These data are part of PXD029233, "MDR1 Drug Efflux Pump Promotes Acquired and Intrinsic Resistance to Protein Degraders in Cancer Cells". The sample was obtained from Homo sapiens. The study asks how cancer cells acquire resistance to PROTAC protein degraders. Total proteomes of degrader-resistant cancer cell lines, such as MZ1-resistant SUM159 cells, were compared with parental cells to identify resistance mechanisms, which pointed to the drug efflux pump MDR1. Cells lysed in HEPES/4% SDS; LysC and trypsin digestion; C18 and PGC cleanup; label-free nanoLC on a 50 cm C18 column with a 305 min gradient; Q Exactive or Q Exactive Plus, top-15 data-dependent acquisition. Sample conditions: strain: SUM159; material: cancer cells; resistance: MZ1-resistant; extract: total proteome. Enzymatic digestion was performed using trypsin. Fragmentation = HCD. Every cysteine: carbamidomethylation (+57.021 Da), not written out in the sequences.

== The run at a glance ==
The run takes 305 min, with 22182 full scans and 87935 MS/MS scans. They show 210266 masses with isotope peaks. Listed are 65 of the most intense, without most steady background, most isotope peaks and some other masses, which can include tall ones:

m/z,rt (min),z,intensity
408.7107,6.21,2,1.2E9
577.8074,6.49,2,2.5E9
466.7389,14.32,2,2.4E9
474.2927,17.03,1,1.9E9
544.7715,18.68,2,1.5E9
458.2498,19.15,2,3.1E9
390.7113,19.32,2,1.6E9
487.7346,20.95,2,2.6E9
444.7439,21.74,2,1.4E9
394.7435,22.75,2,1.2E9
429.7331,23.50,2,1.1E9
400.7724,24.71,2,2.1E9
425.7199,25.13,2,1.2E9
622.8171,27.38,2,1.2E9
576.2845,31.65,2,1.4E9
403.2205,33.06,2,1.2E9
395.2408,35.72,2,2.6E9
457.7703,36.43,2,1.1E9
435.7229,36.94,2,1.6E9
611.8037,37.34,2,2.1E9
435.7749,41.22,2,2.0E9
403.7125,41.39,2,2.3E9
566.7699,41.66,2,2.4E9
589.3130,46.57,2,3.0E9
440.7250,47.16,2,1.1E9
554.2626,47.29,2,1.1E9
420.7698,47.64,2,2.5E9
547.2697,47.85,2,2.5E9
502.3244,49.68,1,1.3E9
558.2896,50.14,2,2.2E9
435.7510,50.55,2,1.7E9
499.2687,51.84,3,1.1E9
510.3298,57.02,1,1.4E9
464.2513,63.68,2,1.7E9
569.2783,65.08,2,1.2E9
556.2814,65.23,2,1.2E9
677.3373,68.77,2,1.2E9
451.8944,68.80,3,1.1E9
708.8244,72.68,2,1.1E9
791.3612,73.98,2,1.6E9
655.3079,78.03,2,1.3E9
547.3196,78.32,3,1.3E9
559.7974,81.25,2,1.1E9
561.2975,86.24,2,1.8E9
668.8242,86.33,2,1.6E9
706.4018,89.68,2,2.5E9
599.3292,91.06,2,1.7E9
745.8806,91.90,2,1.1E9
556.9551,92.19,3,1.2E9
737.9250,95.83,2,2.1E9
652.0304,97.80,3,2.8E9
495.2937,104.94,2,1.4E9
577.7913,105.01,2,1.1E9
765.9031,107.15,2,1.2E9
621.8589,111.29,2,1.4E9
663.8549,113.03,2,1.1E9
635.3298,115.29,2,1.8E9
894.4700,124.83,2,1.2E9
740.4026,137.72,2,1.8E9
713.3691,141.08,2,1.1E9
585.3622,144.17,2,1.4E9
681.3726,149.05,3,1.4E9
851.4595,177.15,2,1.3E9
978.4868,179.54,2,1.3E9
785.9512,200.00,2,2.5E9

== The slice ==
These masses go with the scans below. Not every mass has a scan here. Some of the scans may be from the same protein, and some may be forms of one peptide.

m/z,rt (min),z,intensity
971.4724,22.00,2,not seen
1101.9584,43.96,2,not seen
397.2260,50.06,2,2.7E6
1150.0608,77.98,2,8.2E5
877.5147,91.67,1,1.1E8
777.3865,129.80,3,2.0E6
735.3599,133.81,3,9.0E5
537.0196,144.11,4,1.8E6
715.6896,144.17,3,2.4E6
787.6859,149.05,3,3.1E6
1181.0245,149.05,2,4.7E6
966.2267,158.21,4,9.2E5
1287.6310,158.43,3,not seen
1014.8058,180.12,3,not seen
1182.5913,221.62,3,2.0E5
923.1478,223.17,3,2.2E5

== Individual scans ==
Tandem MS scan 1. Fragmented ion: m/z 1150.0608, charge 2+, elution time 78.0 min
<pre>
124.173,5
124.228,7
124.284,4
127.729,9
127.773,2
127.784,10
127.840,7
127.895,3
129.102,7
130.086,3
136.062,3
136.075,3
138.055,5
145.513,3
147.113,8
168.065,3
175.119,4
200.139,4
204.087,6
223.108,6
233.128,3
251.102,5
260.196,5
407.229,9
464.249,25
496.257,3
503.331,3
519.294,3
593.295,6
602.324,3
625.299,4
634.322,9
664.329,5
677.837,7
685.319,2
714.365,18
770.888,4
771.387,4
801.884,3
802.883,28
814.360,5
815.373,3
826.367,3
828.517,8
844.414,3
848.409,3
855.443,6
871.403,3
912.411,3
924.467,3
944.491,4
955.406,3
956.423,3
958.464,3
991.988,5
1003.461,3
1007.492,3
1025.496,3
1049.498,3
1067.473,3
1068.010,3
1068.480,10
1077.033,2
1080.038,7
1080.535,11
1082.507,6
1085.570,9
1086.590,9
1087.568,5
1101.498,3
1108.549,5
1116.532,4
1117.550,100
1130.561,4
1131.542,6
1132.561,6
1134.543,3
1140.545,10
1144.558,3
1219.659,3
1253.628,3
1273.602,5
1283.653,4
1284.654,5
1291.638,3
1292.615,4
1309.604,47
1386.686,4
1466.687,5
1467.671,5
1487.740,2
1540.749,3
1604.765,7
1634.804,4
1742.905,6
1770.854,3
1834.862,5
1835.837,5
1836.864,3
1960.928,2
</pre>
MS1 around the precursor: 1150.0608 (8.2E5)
Assignments:
1117.550: p-CH4SO 2+
464.249: y4
1140.545: p-H2O 2+
407.229: y3
147.113: y1
129.102: y1-H2O
593.295: y5
1273.602: b12
1834.862: b17
664.329: y6
1386.686: b13
1144.558: b11
136.075: immonium Y
1770.854: b17-CH4SO
912.411: y8
848.409: y8-CH4SO
1253.628: y11
1025.496: y9
130.086: y1-NH3
1836.864: y16-H2O
958.464: b9
1007.492: y9-H2O
844.414: b8
1049.498: y19 2+
1487.740: b14
Likeliest peptide: LSVSGRDENSVELTM[+15.9949]AEGPYK at M+1
Est. probability: 0.99
Source protein: Neutral alpha-glucosidase AB (GANAB, Q14697)

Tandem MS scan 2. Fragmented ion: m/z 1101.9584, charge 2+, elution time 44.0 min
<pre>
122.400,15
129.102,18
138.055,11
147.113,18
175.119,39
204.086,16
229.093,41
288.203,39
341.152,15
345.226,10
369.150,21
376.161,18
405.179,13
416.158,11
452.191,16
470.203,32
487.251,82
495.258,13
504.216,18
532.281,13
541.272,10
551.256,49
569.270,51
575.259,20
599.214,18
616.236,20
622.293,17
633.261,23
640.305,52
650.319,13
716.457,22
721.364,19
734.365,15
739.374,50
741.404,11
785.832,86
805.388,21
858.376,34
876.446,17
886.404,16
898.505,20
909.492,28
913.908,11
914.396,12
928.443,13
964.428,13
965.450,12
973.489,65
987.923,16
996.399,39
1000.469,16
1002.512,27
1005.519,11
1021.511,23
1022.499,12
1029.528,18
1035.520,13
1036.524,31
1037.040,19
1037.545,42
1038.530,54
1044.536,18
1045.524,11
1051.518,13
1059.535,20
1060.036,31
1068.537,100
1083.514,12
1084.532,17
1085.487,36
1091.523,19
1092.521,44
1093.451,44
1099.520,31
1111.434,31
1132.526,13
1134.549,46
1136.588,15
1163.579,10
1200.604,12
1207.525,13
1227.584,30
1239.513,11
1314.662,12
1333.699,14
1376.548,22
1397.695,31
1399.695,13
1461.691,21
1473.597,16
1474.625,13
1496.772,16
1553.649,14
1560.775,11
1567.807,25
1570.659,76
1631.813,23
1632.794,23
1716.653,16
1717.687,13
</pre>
Assignments:
785.832: y13 2+
487.251: y4
1570.659: y13
1093.451: p-NH3 2+
229.093: b2
996.399: y8
1111.434: y9
633.261: b6
1376.548: y11
575.259: int(PPHQN[+0.9840])
616.236: b6-NH3
504.216: b5
147.113: y1
129.102: y1-H2O
376.161: b3
1473.597: y12
1716.653: b15
987.923: y17 2+
1553.649: y13-NH3
964.428: b9
405.179: int(FGAE)
650.319: y5
1207.525: b11
914.396: y16 2+
416.158: b4-NH3
1239.513: y10
Likeliest peptide: NNFGAEPPHQN[+0.9840]GECYPNEK
Est. probability: 0.99
Source protein: Heat shock protein 105 kDa (HSPH1, Q92598)

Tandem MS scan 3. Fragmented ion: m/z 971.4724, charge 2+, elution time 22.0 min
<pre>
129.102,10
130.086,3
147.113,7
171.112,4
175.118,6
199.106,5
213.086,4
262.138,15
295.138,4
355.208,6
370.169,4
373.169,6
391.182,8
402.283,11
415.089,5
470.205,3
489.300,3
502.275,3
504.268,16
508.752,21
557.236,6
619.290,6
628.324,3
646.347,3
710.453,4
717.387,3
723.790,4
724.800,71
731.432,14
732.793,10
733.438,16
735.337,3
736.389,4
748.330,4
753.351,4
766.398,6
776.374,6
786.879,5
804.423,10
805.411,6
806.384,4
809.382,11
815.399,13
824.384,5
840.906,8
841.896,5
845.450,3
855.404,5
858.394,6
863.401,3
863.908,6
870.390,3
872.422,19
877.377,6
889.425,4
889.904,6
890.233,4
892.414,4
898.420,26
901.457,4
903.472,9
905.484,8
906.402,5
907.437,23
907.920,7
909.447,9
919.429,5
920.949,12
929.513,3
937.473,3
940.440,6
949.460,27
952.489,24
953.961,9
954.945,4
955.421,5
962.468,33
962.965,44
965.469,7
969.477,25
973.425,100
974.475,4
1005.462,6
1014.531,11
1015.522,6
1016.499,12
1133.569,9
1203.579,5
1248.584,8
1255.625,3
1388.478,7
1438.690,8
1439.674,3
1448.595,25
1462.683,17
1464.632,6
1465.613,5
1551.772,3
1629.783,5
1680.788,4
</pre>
Assignments:
962.965: p-NH3 2+
962.468: p-H2O 2+
898.420: b16 2+
872.422: y15 2+
504.268: y4
262.138: y2
815.399: y14 2+
920.949: y16 2+
809.382: b8
129.102: y1-H2O
1133.569: y9
1248.584: y10
840.906: b15 2+
1438.690: b13
391.182: y3
147.113: y1
877.377: y7
373.169: y3-H2O
619.290: y5
776.374: b14 2+
863.908: y15-NH3 2+
1005.462: y8
889.904: b16-NH3 2+
786.879: y13 2+
199.106: b2
1629.783: y14
295.138: b3-H2O
748.330: y6
889.425: b16-H2O 2+
806.384: y14-H2O 2+
1680.788: b15
171.112: a2
370.169: b4
130.086: y1-NH3
1551.772: b14
937.473: b9
863.401: y15-H2O 2+
Likeliest peptide: TPNGPNIDKKEEDLEDK
Est. probability: 0.99
Source protein: Heat shock protein 105 kDa (HSPH1, Q92598)

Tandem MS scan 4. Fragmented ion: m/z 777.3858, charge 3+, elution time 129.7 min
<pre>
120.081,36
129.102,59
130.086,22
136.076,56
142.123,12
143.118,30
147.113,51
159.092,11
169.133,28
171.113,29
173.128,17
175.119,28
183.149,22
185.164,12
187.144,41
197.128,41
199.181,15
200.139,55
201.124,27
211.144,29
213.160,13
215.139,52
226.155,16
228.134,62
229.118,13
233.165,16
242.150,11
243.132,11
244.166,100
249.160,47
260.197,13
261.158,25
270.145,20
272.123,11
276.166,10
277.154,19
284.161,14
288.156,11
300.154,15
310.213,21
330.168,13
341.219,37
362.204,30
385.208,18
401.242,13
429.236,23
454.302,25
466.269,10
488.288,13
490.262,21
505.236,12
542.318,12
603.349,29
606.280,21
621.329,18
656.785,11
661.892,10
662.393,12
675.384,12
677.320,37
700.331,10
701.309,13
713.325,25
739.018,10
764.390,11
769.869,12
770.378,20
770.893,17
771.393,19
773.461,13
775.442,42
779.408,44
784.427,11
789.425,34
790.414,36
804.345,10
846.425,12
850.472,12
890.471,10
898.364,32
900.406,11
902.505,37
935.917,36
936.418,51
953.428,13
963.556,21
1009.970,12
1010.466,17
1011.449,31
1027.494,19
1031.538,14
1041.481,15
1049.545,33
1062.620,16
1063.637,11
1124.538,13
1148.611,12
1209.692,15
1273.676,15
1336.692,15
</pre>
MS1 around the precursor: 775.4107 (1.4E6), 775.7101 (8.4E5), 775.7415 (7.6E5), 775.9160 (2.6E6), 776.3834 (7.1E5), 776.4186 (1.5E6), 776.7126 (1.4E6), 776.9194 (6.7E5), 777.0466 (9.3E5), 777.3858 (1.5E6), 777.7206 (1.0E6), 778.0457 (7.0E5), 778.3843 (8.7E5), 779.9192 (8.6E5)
Assignments:
677.320: y7
790.414: y8
211.144: b2
175.119: y1
713.325: b13 2+
183.149: a2
310.213: b3
606.280: y6
1027.494: b9-H2O
1010.466: y19 2+ 13C
1031.538: y11
953.428: y18 2+
505.236: y5
1009.970: y19 2+
769.869: b14 2+
739.018: y21 3+
Likeliest peptide: LPVICM[+15.9949]DISHDGALIATGSADR at M+2
Est. probability: 0.90
Source protein: WD repeat-containing protein 3 (WDR3, Q9UNX4)

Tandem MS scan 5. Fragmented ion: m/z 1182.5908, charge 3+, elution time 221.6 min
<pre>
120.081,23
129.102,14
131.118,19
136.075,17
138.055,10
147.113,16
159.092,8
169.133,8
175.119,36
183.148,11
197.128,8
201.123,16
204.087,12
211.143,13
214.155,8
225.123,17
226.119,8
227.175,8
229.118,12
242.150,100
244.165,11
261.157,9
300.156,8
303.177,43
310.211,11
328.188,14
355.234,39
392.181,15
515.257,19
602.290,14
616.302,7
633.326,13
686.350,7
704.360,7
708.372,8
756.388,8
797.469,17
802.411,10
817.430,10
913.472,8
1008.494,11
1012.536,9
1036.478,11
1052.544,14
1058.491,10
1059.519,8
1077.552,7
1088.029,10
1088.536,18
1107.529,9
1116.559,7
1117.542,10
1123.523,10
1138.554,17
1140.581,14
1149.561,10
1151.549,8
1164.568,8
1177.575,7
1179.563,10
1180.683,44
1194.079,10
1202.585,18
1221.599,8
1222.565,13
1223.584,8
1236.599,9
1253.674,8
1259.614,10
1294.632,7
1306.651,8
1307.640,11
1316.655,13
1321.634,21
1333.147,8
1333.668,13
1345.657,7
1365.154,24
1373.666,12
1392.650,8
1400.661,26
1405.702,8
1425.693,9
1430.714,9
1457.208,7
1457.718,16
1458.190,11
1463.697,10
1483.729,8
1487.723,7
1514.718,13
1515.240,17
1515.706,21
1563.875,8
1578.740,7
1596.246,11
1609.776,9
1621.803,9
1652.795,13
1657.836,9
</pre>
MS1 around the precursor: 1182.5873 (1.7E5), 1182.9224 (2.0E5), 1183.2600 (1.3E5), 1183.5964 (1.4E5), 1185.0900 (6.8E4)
Assignments:
242.150: b2
303.177: y2
355.234: b3
175.119: y1
1400.661: y26 2+
1365.154: y25 2+
1321.634: y24 2+
515.257: y4
136.075: immonium Y
225.123: b2-NH3
1457.718: y27 2+ 13C
392.181: int(LYD)
602.290: y5
633.326: b5
1514.718: y28 2+
1652.795: y30 2+
1222.565: y10
1036.478: y9
1596.246: y29 2+
1179.563: y21 2+
802.411: y7
1058.491: y19 2+
1463.697: y13
1333.147: y25-CH4SO 2+
159.092: immonium W
300.156: int(DLA)
214.155: a2
1457.208: y27 2+
616.302: b5-NH3
1578.740: y14
Likeliest peptide: LQLYDLASGNLLETIDAHDGALWSM[+15.9949]SLSPDQR
Est. probability: 0.90
Source protein: WD repeat-containing protein 3 (WDR3, Q9UNX4)

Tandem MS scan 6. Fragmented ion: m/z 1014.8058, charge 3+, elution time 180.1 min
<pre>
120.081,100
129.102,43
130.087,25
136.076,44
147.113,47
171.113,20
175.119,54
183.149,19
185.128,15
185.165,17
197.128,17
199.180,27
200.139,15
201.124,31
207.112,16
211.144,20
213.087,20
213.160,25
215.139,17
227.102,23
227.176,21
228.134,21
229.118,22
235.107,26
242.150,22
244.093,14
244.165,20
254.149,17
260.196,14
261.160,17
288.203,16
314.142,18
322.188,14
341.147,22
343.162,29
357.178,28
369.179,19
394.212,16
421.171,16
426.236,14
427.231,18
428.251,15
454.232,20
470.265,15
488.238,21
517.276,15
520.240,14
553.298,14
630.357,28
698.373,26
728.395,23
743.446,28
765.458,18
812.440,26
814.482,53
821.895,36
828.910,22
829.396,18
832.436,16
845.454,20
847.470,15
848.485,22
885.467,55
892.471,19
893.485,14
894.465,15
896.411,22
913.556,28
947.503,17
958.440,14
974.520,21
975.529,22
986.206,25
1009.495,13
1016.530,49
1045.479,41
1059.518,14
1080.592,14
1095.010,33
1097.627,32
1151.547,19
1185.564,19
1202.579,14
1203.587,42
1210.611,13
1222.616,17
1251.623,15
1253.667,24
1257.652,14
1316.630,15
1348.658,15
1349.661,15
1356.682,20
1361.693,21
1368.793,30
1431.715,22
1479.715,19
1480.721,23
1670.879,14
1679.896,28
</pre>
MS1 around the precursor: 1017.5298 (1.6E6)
Assignments:
120.081: immonium F
175.119: y1
1045.479: y18 2+
821.895: y13 2+
1095.010: y19 2+
235.107: b2
845.454: y6
1151.547: y20 2+
1222.616: y9
207.112: a2
958.440: y16 2+
Likeliest peptide: FSFSGNTLVSSSADPEGHFETPIW[+31.9898]IER
Est. probability: 0.35
Source protein: Neutral alpha-glucosidase AB (GANAB, Q14697), if the peptide is right

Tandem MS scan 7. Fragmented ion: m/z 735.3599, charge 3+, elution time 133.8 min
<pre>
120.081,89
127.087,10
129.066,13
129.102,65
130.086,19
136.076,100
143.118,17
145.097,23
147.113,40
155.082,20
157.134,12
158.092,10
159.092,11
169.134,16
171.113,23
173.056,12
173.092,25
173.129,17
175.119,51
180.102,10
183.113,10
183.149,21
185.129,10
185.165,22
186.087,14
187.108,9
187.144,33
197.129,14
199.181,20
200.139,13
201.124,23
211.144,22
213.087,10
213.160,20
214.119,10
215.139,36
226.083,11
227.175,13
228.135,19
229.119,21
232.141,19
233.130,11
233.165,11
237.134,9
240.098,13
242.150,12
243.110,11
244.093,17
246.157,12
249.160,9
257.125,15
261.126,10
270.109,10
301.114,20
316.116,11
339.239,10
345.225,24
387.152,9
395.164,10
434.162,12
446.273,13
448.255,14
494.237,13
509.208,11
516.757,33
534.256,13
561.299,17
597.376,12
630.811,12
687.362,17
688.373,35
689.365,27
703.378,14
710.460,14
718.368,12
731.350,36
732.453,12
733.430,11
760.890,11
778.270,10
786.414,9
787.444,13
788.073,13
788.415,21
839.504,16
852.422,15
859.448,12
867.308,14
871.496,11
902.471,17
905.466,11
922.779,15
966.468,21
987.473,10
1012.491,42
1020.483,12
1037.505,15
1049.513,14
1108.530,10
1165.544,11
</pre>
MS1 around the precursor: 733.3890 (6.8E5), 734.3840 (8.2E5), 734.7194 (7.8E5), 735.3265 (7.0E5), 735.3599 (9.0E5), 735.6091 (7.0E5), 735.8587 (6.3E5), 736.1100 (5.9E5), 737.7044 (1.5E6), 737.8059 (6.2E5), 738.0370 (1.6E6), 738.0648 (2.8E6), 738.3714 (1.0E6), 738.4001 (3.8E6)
Assignments: none
Likeliest peptide: no peptide assigned

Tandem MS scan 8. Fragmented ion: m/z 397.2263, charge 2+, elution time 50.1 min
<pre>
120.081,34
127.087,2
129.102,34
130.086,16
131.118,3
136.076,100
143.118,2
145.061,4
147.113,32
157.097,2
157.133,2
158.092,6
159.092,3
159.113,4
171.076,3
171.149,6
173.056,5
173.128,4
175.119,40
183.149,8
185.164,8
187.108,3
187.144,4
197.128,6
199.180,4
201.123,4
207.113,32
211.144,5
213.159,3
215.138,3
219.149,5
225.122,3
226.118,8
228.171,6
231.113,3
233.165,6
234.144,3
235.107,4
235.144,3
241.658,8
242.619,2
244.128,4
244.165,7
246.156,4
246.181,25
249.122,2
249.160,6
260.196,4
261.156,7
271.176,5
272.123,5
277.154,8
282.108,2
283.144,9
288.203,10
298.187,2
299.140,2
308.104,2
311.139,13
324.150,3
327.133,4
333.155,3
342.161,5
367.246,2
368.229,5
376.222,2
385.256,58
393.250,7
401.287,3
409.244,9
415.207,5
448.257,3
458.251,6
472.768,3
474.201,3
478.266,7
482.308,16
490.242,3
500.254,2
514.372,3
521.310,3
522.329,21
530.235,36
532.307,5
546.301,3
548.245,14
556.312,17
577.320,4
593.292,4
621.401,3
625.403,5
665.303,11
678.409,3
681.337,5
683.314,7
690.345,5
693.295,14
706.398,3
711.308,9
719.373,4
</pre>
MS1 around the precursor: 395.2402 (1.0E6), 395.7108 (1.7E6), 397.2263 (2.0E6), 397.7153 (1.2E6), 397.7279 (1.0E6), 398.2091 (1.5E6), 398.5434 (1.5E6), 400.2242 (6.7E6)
Assignments:
136.076: immonium Y
129.102: y1-H2O
147.113: y1
246.181: y2
522.329: y4
130.086: y1-NH3
409.244: y3
228.171: y2-H2O
173.056: b2
272.123: b3
145.061: a2
244.128: a3
621.401: y5
376.222: int(VLY)
Likeliest peptide: DGVLYVK
Est. probability: 0.99
Source protein: Anaphase-promoting complex subunit 1 (ANAPC1, Q9H1A4)
Probable co-eluting peptide: EFRDYPPLR, charge 3, m/z 398.21; its peaks: y1 175.119, y2 288.203, y3 385.256, y4 482.308, b4 548.245, b5 711.308

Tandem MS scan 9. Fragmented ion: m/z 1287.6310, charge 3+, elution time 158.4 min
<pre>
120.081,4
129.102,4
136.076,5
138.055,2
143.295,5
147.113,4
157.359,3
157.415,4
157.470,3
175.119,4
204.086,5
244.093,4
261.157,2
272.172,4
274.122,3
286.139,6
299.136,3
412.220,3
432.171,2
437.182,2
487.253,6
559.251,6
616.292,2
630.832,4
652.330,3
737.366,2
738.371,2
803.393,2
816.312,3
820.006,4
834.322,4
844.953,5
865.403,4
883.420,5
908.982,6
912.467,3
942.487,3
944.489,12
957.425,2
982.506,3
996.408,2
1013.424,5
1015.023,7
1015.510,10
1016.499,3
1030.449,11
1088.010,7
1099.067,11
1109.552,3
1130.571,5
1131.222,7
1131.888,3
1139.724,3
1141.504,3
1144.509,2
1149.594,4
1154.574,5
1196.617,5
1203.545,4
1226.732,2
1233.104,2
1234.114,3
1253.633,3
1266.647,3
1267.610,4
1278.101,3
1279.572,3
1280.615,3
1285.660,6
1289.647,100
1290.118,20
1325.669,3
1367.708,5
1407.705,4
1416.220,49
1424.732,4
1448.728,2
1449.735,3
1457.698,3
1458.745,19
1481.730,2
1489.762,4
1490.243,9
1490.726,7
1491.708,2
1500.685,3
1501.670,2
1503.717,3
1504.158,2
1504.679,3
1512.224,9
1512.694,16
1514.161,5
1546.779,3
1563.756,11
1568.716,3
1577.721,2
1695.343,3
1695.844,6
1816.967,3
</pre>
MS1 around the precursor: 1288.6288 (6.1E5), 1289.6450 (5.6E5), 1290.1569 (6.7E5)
Assignments:
1416.220: y26 2+
1099.067: y20 2+
1030.449: b9
1015.023: y18 2+
1695.844: y31 2+ 13C
908.982: y16 2+
487.253: y8 2+
1367.708: y25 2+
844.953: y15 2+
883.420: b8
1013.424: b9-NH3
175.119: y1
865.403: b8-H2O
1149.594: y21 2+
1407.705: y26-NH3 2+
630.832: y11 2+
244.093: b2
272.172: y2
120.081: immonium F
412.220: int(PSNL)
299.136: int(PSN)
1816.967: y16
1695.343: y31 2+
Likeliest peptide: ENLDPSNLM[+15.9949]PPPNQTPAPDQPFALSTVREESSIPR
Est. probability: 0.90
Source protein: Holocytochrome c-type synthase (HCCS, P53701)

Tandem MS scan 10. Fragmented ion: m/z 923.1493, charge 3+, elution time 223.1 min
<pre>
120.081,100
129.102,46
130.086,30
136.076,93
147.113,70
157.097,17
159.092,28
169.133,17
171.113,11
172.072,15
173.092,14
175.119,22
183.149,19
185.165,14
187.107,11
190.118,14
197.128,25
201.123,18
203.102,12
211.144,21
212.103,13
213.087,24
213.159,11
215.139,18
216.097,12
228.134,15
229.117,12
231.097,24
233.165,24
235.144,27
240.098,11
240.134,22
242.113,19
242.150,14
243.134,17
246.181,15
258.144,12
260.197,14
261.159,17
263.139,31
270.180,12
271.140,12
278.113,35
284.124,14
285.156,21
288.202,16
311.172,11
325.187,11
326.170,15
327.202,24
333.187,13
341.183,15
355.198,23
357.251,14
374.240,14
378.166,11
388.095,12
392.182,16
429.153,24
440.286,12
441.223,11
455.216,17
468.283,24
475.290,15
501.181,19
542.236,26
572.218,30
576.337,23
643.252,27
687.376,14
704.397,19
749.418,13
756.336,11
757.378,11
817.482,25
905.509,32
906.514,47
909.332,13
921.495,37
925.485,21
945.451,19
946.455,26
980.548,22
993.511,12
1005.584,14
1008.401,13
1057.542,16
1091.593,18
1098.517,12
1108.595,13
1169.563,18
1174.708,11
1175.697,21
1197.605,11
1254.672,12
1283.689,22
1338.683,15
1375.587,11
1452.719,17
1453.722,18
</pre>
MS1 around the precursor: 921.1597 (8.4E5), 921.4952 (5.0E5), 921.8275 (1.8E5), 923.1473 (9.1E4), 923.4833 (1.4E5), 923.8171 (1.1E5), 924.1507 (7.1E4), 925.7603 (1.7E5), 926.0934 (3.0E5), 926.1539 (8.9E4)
Assignments:
120.081: immonium F
136.076: immonium Y
147.113: y1
129.102: y1-H2O
130.086: y1-NH3
817.482: y7
327.202: a4
468.283: b5
355.198: b4
576.337: y5
980.548: y8
704.397: y6
242.113: b3
1091.593: y9-NH3
1169.563: b12
475.290: y4
1338.683: y11
260.197: y2
687.376: y6-NH3
374.240: y3
1108.595: y9
440.286: a5
1098.517: b11
Likeliest peptide: SGPLISDAELDAFLTEQYLQTTNIK
Est. probability: 0.90
Source protein: Zinc finger FYVE domain-containing protein 16 (ZFYVE16, Q7Z3T8)

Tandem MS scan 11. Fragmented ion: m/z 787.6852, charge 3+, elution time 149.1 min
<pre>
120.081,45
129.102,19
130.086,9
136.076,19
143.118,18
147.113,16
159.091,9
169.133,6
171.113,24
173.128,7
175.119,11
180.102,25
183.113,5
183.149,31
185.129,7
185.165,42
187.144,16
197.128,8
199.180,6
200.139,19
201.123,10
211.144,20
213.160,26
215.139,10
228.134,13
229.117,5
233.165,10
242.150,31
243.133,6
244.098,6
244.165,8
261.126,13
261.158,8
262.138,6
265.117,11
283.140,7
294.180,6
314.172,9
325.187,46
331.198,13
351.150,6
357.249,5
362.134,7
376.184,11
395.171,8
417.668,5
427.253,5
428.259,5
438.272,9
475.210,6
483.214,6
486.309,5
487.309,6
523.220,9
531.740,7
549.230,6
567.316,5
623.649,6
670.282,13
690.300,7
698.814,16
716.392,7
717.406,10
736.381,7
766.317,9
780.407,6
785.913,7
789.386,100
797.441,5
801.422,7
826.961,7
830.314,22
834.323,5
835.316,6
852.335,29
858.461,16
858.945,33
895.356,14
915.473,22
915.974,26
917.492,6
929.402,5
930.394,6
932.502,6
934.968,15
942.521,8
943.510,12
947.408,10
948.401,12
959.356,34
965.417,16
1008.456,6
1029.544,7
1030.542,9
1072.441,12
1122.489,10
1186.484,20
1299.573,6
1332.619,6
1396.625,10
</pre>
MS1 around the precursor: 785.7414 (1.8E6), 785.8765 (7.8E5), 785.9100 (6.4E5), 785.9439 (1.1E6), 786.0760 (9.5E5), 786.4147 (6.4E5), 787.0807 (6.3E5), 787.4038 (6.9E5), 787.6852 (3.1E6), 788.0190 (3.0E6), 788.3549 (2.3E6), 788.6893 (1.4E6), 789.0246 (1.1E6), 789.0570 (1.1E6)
Assignments:
325.187: int(PLN)
120.081: immonium F
959.356: y7
852.335: b8
830.314: y6
1186.484: y9
129.102: y1-H2O
147.113: y1
698.814: y11 2+
965.417: b9
895.356: y7-CH4SO
261.126: b2
670.282: y5
948.401: b9-NH3
1072.441: y8
376.184: y3
1396.625: y11
947.408: b9-H2O
1122.489: y9-CH4SO
523.220: y4
130.086: y1-NH3
438.272: int(LPLN)
766.317: y6-CH4SO
197.128: b2-CH4SO
690.300: y11-NH3 2+
1299.573: y10
835.316: b8-NH3
1332.619: y11-CH4SO
262.138: y2
549.230: b5
567.316: int(PLNIE)
834.323: b8-H2O
Likeliest peptide: LM[+15.9949]SSNSTDLPLNIECFM[+15.9949]NDK
Est. probability: 0.99
Source protein: Heat shock protein 105 kDa (HSPH1, Q92598)

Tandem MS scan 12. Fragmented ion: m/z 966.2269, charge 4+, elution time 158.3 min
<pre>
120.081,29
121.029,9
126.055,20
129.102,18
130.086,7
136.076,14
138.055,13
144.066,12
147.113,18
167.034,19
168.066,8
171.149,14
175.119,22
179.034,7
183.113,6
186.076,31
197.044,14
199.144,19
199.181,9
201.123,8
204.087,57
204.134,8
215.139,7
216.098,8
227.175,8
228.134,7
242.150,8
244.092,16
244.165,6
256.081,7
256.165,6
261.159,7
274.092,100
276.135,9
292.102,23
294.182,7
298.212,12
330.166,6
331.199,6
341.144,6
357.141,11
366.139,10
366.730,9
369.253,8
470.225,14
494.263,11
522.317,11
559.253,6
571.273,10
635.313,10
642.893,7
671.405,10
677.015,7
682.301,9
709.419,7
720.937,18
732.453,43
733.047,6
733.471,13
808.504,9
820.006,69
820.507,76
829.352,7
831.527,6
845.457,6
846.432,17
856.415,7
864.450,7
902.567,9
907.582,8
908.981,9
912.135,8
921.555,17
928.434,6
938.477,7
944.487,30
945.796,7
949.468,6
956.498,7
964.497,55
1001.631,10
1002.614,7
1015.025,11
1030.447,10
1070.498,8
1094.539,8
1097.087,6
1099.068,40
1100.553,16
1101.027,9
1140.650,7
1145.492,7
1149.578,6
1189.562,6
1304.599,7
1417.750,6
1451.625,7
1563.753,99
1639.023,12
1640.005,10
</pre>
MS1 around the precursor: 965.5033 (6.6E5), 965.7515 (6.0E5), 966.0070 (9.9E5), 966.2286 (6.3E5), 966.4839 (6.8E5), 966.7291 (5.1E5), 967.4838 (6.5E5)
Assignments:
1099.068: y20 2+
944.487: y26 3+
120.081: immonium F
175.119: y1
244.092: b2
1015.025: y18 2+
1030.447: b9
908.981: y16 2+
912.135: y25 3+
216.098: a2
677.015: y18 3+
1304.599: b12-NH3
228.134: y4-NH3 2+
1149.578: y21 2+
733.047: y20 3+
Likeliest peptide: ENLDPSNLM[+15.9949]PPPNQTPAPDQPFALSTVREESSIPR at M+1
Est. probability: 0.30
Source protein: Holocytochrome c-type synthase (HCCS, P53701), if the peptide is right

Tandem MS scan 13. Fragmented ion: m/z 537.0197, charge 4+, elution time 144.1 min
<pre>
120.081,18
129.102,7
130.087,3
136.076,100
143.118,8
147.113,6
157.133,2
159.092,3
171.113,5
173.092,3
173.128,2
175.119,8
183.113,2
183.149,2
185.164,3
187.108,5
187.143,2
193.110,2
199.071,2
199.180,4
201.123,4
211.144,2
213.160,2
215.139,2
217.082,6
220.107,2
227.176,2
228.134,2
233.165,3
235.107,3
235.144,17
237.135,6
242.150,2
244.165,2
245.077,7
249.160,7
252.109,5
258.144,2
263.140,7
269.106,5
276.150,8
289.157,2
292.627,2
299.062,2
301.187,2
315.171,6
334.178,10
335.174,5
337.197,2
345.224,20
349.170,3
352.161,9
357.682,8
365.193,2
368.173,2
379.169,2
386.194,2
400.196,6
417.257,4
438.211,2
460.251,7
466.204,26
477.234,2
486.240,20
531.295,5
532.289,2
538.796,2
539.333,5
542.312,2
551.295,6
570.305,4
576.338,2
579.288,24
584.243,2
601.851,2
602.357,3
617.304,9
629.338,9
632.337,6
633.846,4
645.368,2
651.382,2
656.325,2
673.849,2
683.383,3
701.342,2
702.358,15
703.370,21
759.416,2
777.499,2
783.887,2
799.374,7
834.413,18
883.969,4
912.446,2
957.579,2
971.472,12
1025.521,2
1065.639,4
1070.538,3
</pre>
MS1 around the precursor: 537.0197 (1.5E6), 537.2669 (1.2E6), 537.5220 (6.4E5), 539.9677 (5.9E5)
Assignments:
136.076: immonium Y
466.204: b4
579.288: b5
703.370: y7
345.224: y3
486.240: y9 2+
834.413: y8
235.144: int(YV-CO)
702.358: y13 2+
971.472: y9
334.178: int(IYG)
617.304: y11 2+
352.161: b3
143.118: int(GL-CO)
175.119: y1
460.251: y4
799.374: b7
263.140: int(YV)
237.135: int(VH)
632.337: y6
551.295: a5
400.196: int(YVH)
171.113: int(GL)
252.109: int(HN)
187.108: a2
269.106: int(HM)
1070.538: y10
173.092: int(AT)
783.887: y14 2+
673.849: y12 2+
438.211: a4
477.234: y9-H2O 2+
365.193: int(HNI)
228.134: int(NI)
368.173: int(VHM)
656.325: b11 2+
Likeliest peptide: DVHNIYGLYVHMATADGLR
Est. probability: 0.99
Source protein: Neutral alpha-glucosidase AB (GANAB, Q14697)

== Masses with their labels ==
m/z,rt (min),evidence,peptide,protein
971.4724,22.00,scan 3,TPNGPNIDKKEEDLEDK,HSPH1
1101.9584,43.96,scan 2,NNFGAEPPHQN[+0.9840]GECYPNEK,HSPH1
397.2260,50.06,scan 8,DGVLYVK,ANAPC1
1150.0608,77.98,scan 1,LSVSGRDENSVELTM[+15.9949]AEGPYK at M+1,GANAB
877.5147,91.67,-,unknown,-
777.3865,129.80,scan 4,LPVICM[+15.9949]DISHDGALIATGSADR at M+2,WDR3
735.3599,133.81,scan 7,unknown,-
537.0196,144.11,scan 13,DVHNIYGLYVHMATADGLR,GANAB
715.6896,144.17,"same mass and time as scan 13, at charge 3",DVHNIYGLYVHMATADGLR,GANAB
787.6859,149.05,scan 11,LM[+15.9949]SSNSTDLPLNIECFM[+15.9949]NDK,HSPH1
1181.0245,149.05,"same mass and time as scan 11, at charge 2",LM[+15.9949]SSNSTDLPLNIECFM[+15.9949]NDK,HSPH1
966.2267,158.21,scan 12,ENLDPSNLM[+15.9949]PPPNQTPAPDQPFALSTVREESSIPR at M+1 (only a guess),"HCCS, if the peptide is right"
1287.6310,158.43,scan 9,ENLDPSNLM[+15.9949]PPPNQTPAPDQPFALSTVREESSIPR,HCCS
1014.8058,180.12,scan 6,FSFSGNTLVSSSADPEGHFETPIW[+31.9898]IER (only a guess),"GANAB, if the peptide is right"
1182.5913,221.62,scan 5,LQLYDLASGNLLETIDAHDGALWSM[+15.9949]SLSPDQR,WDR3
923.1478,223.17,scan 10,SGPLISDAELDAFLTEQYLQTTNIK,ZFYVE16

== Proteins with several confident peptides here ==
- Scans 1 and 13: 2 peptides of Neutral alpha-glucosidase AB (GANAB, Q14697). These scans cover residues 128-148 and 570-588 of its 944 residues. Scan 6 may belong here too.
- Scans 2, 3 and 11: 3 peptides of Heat shock protein 105 kDa (HSPH1, Q92598). These scans cover residues 276-295 and 815-850 of its 858 residues.
- Scans 4 and 5: 2 peptides of WD repeat-containing protein 3 (WDR3, Q9UNX4). These scans cover residues 478-509 and 592-613 of its 943 residues.